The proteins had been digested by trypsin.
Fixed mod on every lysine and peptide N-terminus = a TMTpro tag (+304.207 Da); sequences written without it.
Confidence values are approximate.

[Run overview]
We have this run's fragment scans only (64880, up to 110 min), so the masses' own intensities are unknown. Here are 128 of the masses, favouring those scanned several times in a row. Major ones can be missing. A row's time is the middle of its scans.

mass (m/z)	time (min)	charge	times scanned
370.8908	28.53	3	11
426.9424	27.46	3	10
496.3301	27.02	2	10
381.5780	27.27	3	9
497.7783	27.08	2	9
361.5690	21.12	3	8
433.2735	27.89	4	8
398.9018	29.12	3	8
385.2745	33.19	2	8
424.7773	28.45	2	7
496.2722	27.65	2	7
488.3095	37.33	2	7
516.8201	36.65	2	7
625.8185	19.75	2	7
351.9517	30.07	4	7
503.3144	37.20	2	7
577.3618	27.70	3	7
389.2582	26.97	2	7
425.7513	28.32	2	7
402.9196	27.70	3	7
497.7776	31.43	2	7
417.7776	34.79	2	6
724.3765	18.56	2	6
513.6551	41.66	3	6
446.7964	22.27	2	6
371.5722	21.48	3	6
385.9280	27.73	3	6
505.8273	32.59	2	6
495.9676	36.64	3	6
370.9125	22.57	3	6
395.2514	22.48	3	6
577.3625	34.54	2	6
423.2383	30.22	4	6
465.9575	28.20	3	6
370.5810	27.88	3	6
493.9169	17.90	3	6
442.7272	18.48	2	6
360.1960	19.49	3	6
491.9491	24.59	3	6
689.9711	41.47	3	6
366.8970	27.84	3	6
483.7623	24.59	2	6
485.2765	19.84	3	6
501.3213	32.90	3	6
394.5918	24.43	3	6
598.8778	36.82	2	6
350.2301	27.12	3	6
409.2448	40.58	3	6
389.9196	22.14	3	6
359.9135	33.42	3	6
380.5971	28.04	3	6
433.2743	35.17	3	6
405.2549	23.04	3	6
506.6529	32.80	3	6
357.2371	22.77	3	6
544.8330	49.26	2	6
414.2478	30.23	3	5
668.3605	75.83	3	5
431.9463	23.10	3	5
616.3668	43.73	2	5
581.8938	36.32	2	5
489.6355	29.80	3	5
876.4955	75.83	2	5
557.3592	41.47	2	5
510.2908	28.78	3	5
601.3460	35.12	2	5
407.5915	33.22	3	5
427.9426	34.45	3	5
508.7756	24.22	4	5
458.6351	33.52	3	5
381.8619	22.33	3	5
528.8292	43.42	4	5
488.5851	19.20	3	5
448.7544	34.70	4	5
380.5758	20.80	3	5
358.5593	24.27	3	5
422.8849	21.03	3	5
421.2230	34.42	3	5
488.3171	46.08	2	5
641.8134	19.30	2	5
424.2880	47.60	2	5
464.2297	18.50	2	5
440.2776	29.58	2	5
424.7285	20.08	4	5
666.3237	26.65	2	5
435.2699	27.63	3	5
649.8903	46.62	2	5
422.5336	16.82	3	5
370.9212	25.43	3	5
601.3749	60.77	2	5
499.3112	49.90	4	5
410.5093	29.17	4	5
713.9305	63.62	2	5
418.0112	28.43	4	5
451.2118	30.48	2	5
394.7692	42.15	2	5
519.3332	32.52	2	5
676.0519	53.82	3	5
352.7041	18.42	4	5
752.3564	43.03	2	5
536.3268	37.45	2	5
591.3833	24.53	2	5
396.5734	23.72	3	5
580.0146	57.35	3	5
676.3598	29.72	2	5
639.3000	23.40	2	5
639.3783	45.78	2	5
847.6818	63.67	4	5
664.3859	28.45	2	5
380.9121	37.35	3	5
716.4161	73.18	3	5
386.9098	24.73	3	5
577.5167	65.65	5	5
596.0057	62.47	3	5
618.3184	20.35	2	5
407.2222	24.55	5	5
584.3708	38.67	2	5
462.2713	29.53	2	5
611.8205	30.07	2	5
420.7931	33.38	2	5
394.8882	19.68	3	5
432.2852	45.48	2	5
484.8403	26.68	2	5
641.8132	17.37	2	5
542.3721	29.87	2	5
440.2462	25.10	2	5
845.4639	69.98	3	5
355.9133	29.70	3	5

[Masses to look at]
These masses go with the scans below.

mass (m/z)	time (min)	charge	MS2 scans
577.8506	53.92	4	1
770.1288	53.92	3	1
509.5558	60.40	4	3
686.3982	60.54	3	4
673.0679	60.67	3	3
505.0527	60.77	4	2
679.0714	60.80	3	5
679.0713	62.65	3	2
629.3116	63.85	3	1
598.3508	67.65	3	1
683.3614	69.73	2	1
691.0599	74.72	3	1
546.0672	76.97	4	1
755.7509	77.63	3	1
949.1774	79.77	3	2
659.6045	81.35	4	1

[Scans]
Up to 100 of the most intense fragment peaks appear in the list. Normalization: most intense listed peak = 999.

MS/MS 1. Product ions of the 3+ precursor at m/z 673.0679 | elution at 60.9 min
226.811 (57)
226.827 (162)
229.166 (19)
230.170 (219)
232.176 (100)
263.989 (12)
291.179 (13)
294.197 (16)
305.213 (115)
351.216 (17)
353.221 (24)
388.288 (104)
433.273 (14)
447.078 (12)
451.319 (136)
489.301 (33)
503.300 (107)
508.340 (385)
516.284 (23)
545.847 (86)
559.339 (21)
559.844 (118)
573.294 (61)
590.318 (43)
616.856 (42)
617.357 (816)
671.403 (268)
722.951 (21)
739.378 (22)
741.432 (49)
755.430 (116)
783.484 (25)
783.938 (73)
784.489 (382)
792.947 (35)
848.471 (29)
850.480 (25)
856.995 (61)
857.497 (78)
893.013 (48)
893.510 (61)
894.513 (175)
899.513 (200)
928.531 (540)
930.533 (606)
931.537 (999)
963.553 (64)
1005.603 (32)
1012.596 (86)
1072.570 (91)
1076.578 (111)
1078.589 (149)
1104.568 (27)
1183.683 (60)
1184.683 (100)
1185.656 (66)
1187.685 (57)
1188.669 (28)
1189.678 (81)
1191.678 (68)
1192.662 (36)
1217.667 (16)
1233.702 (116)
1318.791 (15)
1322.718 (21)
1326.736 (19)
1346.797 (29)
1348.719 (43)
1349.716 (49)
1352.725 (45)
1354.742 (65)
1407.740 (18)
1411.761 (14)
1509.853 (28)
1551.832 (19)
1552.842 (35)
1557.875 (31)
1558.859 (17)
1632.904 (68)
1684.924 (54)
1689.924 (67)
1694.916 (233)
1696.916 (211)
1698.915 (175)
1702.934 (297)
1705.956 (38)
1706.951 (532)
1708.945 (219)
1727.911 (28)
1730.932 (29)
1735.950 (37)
Top hit: D[-18.0106]GNKLDLYGK - 85% or another sequence or form - 15%
Ion assignments:
305.213 tag ion
451.319 y(1)
503.300 b(4)^2+
508.340 y(2)
559.844 b(5)^2+
573.294 b(3)
617.357 b(6)^2+
671.403 y(3)
722.951 y(7)^2+
755.430 b(8)^2+
783.938 b(9)^2+
784.489 y(4)
899.513 y(5)
1005.603 b(4)
1012.596 y(6)
1233.702 b(6)
1318.791 a(7)
1346.797 b(7)
1509.853 b(8)

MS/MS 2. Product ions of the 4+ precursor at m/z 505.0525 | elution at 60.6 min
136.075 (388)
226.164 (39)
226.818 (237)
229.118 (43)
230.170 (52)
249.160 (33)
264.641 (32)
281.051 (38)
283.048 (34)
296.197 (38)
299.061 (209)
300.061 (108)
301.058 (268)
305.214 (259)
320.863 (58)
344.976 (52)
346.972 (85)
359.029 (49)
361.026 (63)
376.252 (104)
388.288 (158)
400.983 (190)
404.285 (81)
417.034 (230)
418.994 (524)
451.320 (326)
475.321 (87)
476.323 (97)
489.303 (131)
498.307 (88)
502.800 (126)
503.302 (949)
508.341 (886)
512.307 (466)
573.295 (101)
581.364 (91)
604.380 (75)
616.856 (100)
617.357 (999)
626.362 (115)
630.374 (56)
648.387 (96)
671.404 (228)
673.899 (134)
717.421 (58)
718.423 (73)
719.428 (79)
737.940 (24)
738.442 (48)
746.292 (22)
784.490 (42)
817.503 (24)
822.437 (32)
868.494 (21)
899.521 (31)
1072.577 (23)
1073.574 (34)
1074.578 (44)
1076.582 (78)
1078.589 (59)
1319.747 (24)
Same neutral mass as scan 1, at another charge and at about the same time. The peaks in common include that scan's b(3), b(4)^2+, b(6)^2+, y(1), y(2), y(3), y(4) and y(5).
Top hit: D[-18.0106]GNKLDLYGK - 85% or another sequence or form - 15%
Ion assignments:
136.075 immonium Y
226.164 y(1)^2+
229.118 internal-LD
305.214 tag ion
451.320 y(1)
503.302 b(4)^2+
508.341 y(2)
573.295 b(3)
617.357 b(6)^2+
671.404 y(3)
673.899 b(7)^2+
784.490 y(4)
899.521 y(5)

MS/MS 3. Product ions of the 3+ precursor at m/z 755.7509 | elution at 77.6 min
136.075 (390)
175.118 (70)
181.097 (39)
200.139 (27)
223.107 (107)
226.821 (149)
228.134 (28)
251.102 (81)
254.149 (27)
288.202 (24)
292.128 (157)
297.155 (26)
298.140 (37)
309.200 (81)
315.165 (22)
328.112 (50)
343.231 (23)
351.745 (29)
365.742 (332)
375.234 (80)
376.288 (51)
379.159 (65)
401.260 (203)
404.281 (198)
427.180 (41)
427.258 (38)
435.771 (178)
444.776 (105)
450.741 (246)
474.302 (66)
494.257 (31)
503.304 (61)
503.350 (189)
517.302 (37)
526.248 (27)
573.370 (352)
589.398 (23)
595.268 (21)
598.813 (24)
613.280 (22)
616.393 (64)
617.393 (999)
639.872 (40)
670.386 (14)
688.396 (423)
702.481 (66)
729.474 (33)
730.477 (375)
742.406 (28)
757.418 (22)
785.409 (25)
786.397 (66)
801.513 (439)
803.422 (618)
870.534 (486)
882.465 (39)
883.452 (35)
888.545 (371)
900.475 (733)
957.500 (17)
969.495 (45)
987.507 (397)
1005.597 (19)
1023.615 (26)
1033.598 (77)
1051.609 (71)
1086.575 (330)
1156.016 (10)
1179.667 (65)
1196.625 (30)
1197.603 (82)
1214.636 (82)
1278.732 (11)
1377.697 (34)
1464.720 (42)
Top hit: VVNIASYQVSPN[+0.9840]DVVSIR - 99%
Ion assignments:
136.075 immonium Y
175.118 y(1)
200.139 internal-NI-28
223.107 internal-SY-28
228.134 internal-NI
251.102 internal-SY
288.202 y(2)
292.128 internal-YQ
297.155 internal-QVS-18
315.165 internal-QVS
328.112 internal-PN[+0.9840]D
375.234 y(3)
376.288 a(1)
379.159 internal-SYQ
404.281 b(1)
427.180 internal-PN[+0.9840]DV
450.741 y(8)^2+
474.302 y(4)
494.257 y(9)^2+
503.350 b(2)
526.248 internal-PN[+0.9840]DVV
573.370 y(5)
589.398 a(3)
598.813 y(11)-18^2+
613.280 internal-PN[+0.9840]DVVS
617.393 b(3)
670.386 y(6)-18
688.396 y(6)
702.481 a(4)
730.477 b(4)
785.409 y(7)-18
786.397 y(7)-17
801.513 b(5)
803.422 y(7)
870.534 b(6)-18
882.465 y(8)-18
883.452 y(8)-17
888.545 b(6)
900.475 y(8)
969.495 y(9)-18
987.507 y(9)
1023.615 a(7)
1033.598 b(7)-18
1051.609 b(7)
1086.575 y(10)
1179.667 b(8)
1196.625 y(11)-18
1197.603 y(11)-17
1214.636 y(11)
1278.732 b(9)
1377.697 y(12)
1464.720 y(13)

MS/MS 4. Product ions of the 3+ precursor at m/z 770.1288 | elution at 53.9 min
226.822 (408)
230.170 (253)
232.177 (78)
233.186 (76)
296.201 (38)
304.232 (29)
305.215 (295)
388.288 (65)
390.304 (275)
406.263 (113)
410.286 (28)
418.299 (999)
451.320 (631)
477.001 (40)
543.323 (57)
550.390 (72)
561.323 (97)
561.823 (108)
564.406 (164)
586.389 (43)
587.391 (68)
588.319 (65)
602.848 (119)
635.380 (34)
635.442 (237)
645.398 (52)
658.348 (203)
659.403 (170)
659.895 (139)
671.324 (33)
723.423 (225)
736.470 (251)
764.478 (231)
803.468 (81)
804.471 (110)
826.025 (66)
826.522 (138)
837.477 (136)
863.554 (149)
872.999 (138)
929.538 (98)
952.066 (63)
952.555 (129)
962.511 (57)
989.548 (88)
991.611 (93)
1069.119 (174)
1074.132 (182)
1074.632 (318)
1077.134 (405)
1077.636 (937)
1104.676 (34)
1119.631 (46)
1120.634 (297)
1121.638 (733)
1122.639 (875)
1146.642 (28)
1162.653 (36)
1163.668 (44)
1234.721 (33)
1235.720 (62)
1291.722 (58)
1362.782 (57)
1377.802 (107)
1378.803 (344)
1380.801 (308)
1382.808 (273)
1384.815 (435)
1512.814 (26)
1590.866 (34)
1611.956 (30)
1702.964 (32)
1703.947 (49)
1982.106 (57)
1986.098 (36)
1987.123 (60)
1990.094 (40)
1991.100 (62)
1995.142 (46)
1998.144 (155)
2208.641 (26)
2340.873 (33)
Top hit: THDNKLQVEAIK - 99%
Ion assignments:
305.215 tag ion
406.263 b(1)
451.320 y(1)
543.323 b(2)
564.406 y(2)
602.848 b(5)^2+
635.442 y(3)
658.348 b(3)
723.423 b(7)^2+
764.478 y(4)
826.025 y(9)^2+
837.477 b(9)^2+
863.554 y(5)
872.999 b(10)^2+
929.538 b(11)^2+
952.066 y(11)^2+
991.611 y(6)

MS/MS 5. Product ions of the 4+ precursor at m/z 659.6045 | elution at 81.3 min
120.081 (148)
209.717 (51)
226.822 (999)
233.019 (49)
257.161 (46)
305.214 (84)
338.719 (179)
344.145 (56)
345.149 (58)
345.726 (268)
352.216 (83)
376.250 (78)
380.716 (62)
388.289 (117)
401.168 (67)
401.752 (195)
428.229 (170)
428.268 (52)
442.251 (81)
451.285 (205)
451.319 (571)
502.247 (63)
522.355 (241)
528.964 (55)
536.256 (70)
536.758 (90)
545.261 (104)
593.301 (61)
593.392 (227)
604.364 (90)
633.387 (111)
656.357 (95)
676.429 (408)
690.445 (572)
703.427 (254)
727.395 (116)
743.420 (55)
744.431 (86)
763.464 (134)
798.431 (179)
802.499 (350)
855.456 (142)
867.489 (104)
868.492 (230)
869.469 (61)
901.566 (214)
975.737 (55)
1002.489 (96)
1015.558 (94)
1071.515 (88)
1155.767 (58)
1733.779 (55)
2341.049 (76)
Top hit: YSTAAGM[+15.9949]SIGIDDMVIPAAK - 99%
Ion assignments:
305.214 tag ion
344.145 internal-IDD
345.726 y(4)^2+
401.168 internal-GIDD
451.319 y(1)
522.355 y(2)
593.392 y(3)
656.357 b(3)
690.445 y(4)
727.395 b(4)
798.431 b(5)
855.456 b(6)
1002.489 b(7)
1071.515 b(8)-18
Apparently also in the isolation window: ALDVVVLEASPQK (3+, m/z 659.73): b(3) 604.364, y(3) 676.429, b(4) 703.427, y(4) 763.464, b(5) 802.499, b(6) 901.566

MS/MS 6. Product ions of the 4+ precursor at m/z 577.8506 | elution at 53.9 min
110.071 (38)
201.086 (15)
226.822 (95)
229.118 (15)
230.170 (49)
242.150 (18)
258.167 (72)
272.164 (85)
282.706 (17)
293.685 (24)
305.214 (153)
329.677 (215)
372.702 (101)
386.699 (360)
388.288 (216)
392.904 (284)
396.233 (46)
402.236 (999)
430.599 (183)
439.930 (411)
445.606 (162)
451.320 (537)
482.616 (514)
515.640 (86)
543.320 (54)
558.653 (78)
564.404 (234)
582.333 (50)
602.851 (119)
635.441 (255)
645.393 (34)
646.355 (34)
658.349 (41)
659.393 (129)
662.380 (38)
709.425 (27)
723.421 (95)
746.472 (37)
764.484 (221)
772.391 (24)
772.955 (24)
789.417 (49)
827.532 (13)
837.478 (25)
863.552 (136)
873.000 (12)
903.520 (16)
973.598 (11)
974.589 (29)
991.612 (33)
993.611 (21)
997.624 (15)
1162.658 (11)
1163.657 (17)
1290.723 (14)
Same neutral mass as scan 4, at another charge and at about the same time. The peaks in common include scan 4's b(9)^2+, b(10)^2+, y(1), y(2), y(3), y(4), y(5) and y(6).
Top hit: THDNKLQVEAIK - 99%
Ion assignments:
110.071 immonium H
201.086 internal-EA
229.118 internal-VE
242.150 internal-LQ
272.164 b(2)^2+
282.706 y(2)^2+
305.214 tag ion
329.677 b(3)^2+
386.699 b(4)^2+
402.236 b(5)^3+
439.930 b(6)^3+
451.320 y(1)
482.616 b(7)^3+
515.640 b(8)^3+
543.320 b(2)
558.653 b(9)^3+
564.404 y(2)
582.333 b(10)^3+
602.851 b(5)^2+
635.441 y(3)
658.349 b(3)
659.393 b(6)^2+
662.380 internal-DNK
723.421 b(7)^2+
746.472 y(4)-18
764.484 y(4)
772.391 b(4)
772.955 b(8)^2+
837.478 b(9)^2+
863.552 y(5)
873.000 b(10)^2+
973.598 y(6)-18
974.589 y(6)-17
991.612 y(6)

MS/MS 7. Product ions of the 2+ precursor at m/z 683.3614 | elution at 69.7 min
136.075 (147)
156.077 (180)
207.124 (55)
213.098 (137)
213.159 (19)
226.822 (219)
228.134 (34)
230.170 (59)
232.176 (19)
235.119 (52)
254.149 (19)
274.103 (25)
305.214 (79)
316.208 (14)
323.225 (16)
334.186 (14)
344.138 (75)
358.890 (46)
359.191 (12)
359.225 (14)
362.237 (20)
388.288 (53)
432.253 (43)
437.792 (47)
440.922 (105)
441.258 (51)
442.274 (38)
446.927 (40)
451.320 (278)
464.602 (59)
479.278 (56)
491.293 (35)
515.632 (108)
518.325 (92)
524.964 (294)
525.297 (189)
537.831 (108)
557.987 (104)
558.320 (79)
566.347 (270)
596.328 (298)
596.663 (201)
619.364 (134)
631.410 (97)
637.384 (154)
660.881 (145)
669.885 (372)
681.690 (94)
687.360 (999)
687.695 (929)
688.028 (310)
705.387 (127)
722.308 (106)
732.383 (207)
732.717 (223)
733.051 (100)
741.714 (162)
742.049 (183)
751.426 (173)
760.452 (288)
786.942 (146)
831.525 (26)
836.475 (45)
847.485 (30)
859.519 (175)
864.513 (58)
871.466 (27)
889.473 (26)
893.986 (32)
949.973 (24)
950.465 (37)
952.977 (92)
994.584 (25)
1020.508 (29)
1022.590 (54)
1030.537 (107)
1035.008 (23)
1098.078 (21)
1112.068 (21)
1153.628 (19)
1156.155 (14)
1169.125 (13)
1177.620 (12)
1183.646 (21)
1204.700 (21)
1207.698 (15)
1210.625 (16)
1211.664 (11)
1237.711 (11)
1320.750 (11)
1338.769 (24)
Top hit: GGVLEVYMGH - 90%
Ion assignments:
136.075 immonium Y
156.077 y(1)
213.098 y(2)
305.214 tag ion
344.138 y(3)
362.237 b(1)
518.325 b(3)
631.410 b(4)
760.452 b(5)
831.525 a(6)
859.519 b(6)
994.584 a(7)
1022.590 b(7)
1153.628 b(8)

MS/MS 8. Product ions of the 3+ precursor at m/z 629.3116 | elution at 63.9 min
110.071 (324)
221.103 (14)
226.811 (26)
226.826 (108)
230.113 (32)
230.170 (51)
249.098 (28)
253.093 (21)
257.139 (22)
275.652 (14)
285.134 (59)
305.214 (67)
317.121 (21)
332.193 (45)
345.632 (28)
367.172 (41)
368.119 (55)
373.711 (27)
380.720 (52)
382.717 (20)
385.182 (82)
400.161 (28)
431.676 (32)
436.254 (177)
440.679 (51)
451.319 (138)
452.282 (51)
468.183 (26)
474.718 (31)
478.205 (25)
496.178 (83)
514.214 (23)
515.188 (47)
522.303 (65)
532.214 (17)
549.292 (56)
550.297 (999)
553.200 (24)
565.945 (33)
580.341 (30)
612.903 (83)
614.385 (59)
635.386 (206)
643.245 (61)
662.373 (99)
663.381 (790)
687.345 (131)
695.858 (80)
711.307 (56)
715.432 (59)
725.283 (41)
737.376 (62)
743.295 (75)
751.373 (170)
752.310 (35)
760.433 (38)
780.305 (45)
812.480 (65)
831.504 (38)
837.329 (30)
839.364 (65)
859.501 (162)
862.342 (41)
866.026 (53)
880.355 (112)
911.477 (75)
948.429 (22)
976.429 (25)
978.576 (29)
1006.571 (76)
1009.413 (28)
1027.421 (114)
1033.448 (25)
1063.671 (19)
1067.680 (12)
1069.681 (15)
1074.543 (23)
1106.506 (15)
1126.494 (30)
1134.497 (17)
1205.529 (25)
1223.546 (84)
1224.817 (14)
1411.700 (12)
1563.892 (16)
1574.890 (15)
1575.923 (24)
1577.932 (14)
Top hit: MNIPVFHDDQHGTA - 99%
Ion assignments:
110.071 immonium H
230.113 y(3)-18
253.093 internal-HD
257.139 internal-FH-28
285.134 internal-FH
305.214 tag ion
367.172 y(4)-18
368.119 internal-HDD
385.182 y(4)
400.161 internal-FHD
431.676 y(8)-18^2+
436.254 b(1)
440.679 y(8)^2+
496.178 internal-HDDQ
514.214 y(9)^2+
515.188 internal-FHDD
522.303 a(2)
550.297 b(2)
635.386 a(3)
663.381 b(3)
687.345 b(9)^2+
711.307 internal-PVFHDD
725.283 y(7)-18
743.295 y(7)
751.373 b(10)^2+
760.433 b(4)
831.504 a(5)
859.501 b(5)
862.342 y(8)-18
880.355 y(8)
978.576 a(6)
1006.571 b(6)
1009.413 y(9)-18
1027.421 y(9)
1126.494 y(10)
1205.529 y(11)-18
1223.546 y(11)

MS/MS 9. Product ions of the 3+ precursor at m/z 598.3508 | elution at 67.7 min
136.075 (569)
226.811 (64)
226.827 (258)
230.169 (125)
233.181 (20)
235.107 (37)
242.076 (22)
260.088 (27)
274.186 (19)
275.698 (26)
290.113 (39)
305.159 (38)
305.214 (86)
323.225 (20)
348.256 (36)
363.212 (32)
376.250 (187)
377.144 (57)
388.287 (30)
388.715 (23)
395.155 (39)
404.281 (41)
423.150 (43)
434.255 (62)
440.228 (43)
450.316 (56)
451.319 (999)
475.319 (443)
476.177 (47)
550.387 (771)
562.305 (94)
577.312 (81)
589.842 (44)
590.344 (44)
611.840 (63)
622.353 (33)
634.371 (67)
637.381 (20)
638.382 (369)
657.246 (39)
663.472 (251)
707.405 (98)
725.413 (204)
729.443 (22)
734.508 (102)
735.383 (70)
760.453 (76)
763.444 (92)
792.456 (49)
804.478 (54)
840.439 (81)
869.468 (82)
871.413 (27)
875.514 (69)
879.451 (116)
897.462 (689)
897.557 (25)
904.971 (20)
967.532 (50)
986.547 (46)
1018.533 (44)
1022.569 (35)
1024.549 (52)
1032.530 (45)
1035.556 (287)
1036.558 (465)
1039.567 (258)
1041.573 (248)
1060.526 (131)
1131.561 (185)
Top hit: AVYSNGYALVK - 99%
Ion assignments:
136.075 immonium Y
235.107 internal-YA
275.698 y(2)^2+
305.214 tag ion
348.256 a(1)
376.250 b(1)
451.319 y(1)
475.319 b(2)
550.387 y(2)
638.382 b(3)
663.472 y(3)
707.405 b(4)-18
725.413 b(4)
734.508 y(4)
879.451 b(6)-17
Apparently also in the isolation window: EISIGAFR (2+, m/z 598.85): b(3) 634.371, y(7) 763.444, b(5) 804.478, b(6) 875.514

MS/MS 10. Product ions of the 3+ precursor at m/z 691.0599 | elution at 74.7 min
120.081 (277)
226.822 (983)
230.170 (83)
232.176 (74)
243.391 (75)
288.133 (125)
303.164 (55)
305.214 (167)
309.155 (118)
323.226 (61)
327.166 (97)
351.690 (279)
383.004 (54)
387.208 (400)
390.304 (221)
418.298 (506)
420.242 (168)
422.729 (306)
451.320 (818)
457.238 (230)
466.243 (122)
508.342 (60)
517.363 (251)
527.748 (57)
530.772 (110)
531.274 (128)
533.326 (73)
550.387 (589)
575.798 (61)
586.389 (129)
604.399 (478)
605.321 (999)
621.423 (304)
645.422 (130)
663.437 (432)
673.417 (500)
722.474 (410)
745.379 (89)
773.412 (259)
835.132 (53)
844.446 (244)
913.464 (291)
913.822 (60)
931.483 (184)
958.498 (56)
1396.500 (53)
Top hit: N[+0.9840]GQPAASFASLTAVK - 99%
Ion assignments:
120.081 immonium F
305.214 tag ion
327.166 internal-PAAS
420.242 b(1)
451.320 y(1)
550.387 y(2)
604.399 y(3)-17
605.321 b(3)
621.423 y(3)
722.474 y(4)
773.412 b(5)
844.446 b(6)
913.464 b(7)-18
931.483 b(7)

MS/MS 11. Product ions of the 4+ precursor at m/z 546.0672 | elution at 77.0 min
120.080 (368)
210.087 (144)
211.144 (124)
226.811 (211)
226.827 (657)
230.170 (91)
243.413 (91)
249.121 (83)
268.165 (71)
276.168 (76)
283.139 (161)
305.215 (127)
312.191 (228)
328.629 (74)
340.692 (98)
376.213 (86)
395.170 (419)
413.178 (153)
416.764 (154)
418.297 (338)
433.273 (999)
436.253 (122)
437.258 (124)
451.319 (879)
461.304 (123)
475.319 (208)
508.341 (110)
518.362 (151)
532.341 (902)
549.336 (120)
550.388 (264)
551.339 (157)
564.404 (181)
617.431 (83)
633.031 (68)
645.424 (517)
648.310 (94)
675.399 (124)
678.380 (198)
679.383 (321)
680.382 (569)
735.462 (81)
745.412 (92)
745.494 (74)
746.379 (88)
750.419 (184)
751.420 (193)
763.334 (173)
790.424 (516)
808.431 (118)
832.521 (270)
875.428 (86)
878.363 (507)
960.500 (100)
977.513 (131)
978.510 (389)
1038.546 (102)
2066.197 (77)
Top hit: QLEDFTPLTPGQVK - 99%
Ion assignments:
120.080 immonium F
283.139 internal-PGQ
305.215 tag ion
312.191 internal-TPL
416.764 y(5)^2+
433.273 b(1)
451.319 y(1)
518.362 a(2)
550.388 y(2)
675.399 b(3)
735.462 y(4)
745.412 y(11)-17^2+
790.424 b(4)
832.521 y(5)
1038.546 b(6)

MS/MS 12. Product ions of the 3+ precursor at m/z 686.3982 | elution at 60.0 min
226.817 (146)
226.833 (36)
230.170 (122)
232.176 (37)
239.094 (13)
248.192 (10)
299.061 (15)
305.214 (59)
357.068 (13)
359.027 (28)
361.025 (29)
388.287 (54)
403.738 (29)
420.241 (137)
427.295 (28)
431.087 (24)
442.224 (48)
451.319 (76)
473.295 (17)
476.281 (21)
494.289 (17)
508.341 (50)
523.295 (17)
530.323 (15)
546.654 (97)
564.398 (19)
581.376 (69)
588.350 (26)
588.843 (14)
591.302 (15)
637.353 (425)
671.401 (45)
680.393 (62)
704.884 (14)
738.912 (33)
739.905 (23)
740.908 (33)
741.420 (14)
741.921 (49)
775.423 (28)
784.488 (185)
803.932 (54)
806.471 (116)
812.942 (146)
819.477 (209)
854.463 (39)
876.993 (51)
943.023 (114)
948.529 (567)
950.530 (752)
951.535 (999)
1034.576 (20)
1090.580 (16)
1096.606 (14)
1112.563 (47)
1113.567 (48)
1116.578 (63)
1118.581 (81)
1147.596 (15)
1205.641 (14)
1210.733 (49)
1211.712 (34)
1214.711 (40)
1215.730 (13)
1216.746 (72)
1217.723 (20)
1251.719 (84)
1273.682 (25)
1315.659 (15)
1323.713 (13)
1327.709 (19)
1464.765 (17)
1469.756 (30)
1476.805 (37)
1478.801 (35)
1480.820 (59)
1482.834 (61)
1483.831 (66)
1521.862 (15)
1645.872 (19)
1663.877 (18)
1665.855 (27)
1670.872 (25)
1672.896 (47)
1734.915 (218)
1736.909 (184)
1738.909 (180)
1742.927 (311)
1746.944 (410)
Against scan 1, the neutral mass is about 39.99 Da heavier. Recurring here: scan 1's y(1), y(2), y(3) and y(4). Moved by the same mass, divided by the ion's charge: scan 1's b(6) to 1273.682, b(6)^2+ to 637.353, b(8)^2+ to 775.423, b(9)^2+ to 803.932.
Top hit: DGNKLDLYGK with a sodium ion in place of a proton (+21.982 Da) (unlocalised) - 90%
Ion assignments:
305.214 tag ion
420.241 b(1)
451.319 y(1)
508.341 y(2)
546.654 y(9)^3+
591.302 b(3)
637.353 b(6)^2+
671.401 y(3)
680.393 parent-18^3+
775.423 b(8)^2+
784.488 y(4)
803.932 b(9)^2+
819.477 y(9)^2+
1034.576 y(6)
1273.682 b(6)

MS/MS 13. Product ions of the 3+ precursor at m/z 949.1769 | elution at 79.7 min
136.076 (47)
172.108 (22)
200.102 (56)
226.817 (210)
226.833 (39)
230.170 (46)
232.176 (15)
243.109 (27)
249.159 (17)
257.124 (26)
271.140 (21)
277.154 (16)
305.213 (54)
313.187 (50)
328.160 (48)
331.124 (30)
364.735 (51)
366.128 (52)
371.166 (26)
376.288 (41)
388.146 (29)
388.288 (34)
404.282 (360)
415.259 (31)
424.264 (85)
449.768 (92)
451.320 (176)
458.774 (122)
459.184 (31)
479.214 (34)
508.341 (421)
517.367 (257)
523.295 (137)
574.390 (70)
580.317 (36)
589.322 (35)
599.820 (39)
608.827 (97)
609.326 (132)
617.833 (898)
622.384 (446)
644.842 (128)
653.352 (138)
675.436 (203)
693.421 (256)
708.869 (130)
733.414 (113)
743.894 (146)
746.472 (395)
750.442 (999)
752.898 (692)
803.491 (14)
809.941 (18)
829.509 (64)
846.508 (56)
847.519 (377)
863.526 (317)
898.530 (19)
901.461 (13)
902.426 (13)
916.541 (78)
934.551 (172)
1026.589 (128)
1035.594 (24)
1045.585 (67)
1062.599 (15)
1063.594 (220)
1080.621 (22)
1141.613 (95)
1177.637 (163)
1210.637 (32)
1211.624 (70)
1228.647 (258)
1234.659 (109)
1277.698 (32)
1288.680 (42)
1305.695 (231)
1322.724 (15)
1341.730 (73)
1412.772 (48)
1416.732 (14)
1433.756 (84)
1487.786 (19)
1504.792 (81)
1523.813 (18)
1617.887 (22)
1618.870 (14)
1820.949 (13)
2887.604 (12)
Top hit: VIGTATSENGAQAISDYLGANGK - 99%
Ion assignments:
136.076 immonium Y
172.108 internal-AQ-28
200.102 internal-AQ
243.109 internal-NGA
249.159 internal-YL-28
257.124 internal-GAQ
271.140 internal-AQA
277.154 internal-YL
305.213 tag ion
313.187 internal-QAI
328.160 internal-GAQA
331.124 internal-SEN
366.128 internal-SDY
371.166 internal-NGAQ
376.288 a(1)
388.146 internal-SENG
404.282 b(1)
451.320 y(1)
479.214 internal-ISDY
508.341 y(2)
517.367 b(2)
574.390 b(3)
622.384 y(3)
675.436 b(4)
693.421 y(4)
733.414 y(5)-17
746.472 b(5)
750.442 y(5)
829.509 b(6)-18
846.508 y(6)-17
847.519 b(6)
863.526 y(6)
916.541 b(7)-18
934.551 b(7)
1026.589 y(7)
1035.594 a(8)
1045.585 b(8)-18
1063.594 b(8)
1141.613 y(8)
1177.637 b(9)
1210.637 y(9)-18
1211.624 y(9)-17
1228.647 y(9)
1234.659 b(10)
1277.698 a(11)
1288.680 b(11)-17
1305.695 b(11)
1341.730 y(10)
1412.772 y(11)
1416.732 b(12)-17
1433.756 b(12)
1504.792 b(13)
1523.813 y(12)-17
1617.887 b(14)

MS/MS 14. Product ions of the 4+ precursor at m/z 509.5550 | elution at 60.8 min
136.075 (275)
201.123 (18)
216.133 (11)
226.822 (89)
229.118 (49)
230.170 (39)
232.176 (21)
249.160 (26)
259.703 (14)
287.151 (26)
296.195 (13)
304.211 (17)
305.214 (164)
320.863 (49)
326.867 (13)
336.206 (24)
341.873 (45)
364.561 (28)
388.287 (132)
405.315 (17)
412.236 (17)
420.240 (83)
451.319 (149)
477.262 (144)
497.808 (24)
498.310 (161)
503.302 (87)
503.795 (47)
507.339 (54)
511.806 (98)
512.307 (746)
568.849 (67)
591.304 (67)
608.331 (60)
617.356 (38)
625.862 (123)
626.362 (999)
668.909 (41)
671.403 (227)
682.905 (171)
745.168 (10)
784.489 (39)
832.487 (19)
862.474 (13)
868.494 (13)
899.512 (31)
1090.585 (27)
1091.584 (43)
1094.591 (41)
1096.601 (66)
Relative to scan 1, this peptide measures about 18.01 Da heavier. The peaks in common include that scan's y(1), y(3), y(4) and y(5). Moved by the same mass, divided by the ion's charge: that scan's b(3) to 591.304, b(4)^2+ to 512.307, b(5)^2+ to 568.849, b(6)^2+ to 626.362.
Top hit: DGNKLDLYGK - 99%
Ion assignments:
136.075 immonium Y
201.123 internal-LD-28
229.118 internal-LD
305.214 tag ion
336.206 y(3)^2+
420.240 b(1)
451.319 y(1)
477.262 b(2)
503.302 b(4)-18^2+
503.795 b(4)-17^2+
512.307 b(4)^2+
568.849 b(5)^2+
591.304 b(3)
617.356 b(6)-18^2+
626.362 b(6)^2+
671.403 y(3)
682.905 b(7)^2+
784.489 y(4)
899.512 y(5)

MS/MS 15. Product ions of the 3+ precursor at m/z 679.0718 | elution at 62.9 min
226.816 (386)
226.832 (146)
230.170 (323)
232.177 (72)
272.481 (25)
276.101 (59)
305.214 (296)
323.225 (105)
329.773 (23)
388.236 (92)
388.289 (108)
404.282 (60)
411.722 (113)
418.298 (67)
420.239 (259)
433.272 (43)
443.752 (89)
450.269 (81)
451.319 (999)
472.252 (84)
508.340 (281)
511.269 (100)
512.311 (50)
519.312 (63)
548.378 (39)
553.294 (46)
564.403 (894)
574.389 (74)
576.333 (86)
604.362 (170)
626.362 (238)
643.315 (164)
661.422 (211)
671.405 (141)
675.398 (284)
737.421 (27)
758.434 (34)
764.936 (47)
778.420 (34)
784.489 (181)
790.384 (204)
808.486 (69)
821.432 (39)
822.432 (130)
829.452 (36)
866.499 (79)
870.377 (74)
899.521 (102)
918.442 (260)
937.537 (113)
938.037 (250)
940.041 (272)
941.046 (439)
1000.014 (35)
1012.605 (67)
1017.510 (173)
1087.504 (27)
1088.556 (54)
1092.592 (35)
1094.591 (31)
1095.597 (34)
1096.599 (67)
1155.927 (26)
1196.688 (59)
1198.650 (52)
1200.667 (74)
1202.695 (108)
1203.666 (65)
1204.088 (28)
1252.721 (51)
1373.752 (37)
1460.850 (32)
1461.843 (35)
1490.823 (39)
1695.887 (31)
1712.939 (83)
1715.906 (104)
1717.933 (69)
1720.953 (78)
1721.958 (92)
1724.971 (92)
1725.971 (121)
Same neutral mass as scan 14, in a different charge state, but 2 min later. The peaks in common include that scan's b(1), b(4)^2+, b(6)^2+, y(1), y(3), y(4) and y(5).
Top hit: DGNKLDLYGK - 99%
Ion assignments:
305.214 tag ion
420.239 b(1)
450.269 y(5)^2+
451.319 y(1)
508.340 y(2)
512.311 b(4)^2+
626.362 b(6)^2+
661.422 internal-KLD
671.405 y(3)
784.489 y(4)
808.486 y(9)^2+
899.521 y(5)
1012.605 y(6)
Apparently also in the isolation window: LGEAM[+15.9949]QAVQFGNPAER (3+, m/z 680.01): y(4) 472.252, b(3) 604.362, y(6) 643.315, b(4) 675.398, y(7) 790.384, b(5) 822.432, y(8) 918.442, y(9) 1017.510, y(10) 1088.556

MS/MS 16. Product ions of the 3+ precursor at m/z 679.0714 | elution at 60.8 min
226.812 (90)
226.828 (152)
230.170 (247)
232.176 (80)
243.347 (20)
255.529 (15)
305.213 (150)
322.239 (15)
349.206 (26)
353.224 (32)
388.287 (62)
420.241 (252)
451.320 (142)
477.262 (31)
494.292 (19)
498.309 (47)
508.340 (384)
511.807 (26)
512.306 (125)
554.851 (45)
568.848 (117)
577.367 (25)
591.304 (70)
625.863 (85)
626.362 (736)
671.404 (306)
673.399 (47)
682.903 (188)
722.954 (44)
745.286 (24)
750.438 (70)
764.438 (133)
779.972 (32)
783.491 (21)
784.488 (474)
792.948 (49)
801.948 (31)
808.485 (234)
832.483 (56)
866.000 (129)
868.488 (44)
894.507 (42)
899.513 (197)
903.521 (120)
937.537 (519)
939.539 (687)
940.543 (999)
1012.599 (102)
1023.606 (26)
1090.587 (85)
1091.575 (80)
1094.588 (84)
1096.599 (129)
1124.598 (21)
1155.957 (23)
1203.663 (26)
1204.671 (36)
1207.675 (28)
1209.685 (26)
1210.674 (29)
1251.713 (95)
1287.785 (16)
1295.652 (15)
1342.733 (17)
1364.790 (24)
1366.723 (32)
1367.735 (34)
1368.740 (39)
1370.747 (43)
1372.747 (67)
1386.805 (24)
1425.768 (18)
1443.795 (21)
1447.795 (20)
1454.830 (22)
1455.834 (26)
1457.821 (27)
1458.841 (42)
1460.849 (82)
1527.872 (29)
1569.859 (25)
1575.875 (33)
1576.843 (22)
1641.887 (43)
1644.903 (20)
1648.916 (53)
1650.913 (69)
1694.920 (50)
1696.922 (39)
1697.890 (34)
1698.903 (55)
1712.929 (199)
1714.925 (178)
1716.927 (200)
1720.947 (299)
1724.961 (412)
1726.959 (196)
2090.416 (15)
The same precursor as scan 15, but 2 min earlier. Recurring here: scan 15's b(6)^2+, y(1), y(2), y(3), y(4), y(5), y(6) and y(9)^2+.
Top hit: DGNKLDLYGK - 99%
Ion assignments:
305.213 tag ion
420.241 b(1)
451.320 y(1)
477.262 b(2)
508.340 y(2)
512.306 b(4)^2+
568.848 b(5)^2+
591.304 b(3)
626.362 b(6)^2+
671.404 y(3)
673.399 parent-17^3+
682.903 b(7)^2+
722.954 y(7)^2+
764.438 b(8)^2+
779.972 y(8)^2+
784.488 y(4)
792.948 b(9)^2+
808.485 y(9)^2+
899.513 y(5)
1012.599 y(6)
1023.606 b(4)
1251.713 b(6)
1364.790 b(7)
1527.872 b(8)

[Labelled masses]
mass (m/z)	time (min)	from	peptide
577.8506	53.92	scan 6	THDNKLQVEAIK
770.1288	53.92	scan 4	THDNKLQVEAIK
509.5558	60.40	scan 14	DGNKLDLYGK
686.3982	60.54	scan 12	DGNKLDLYGK + a sodium ion in place of a proton (+21.982 Da) (site open)
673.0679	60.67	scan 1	D[-18.0106]GNKLDLYGK
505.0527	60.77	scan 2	D[-18.0106]GNKLDLYGK
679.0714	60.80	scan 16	DGNKLDLYGK
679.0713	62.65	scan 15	DGNKLDLYGK
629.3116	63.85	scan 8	MNIPVFHDDQHGTA
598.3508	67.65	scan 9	AVYSNGYALVK
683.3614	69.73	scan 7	GGVLEVYMGH
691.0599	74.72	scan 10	N[+0.9840]GQPAASFASLTAVK
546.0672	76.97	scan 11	QLEDFTPLTPGQVK
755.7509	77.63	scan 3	VVNIASYQVSPN[+0.9840]DVVSIR
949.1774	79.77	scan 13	VIGTATSENGAQAISDYLGANGK
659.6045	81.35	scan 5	YSTAAGM[+15.9949]SIGIDDMVIPAAK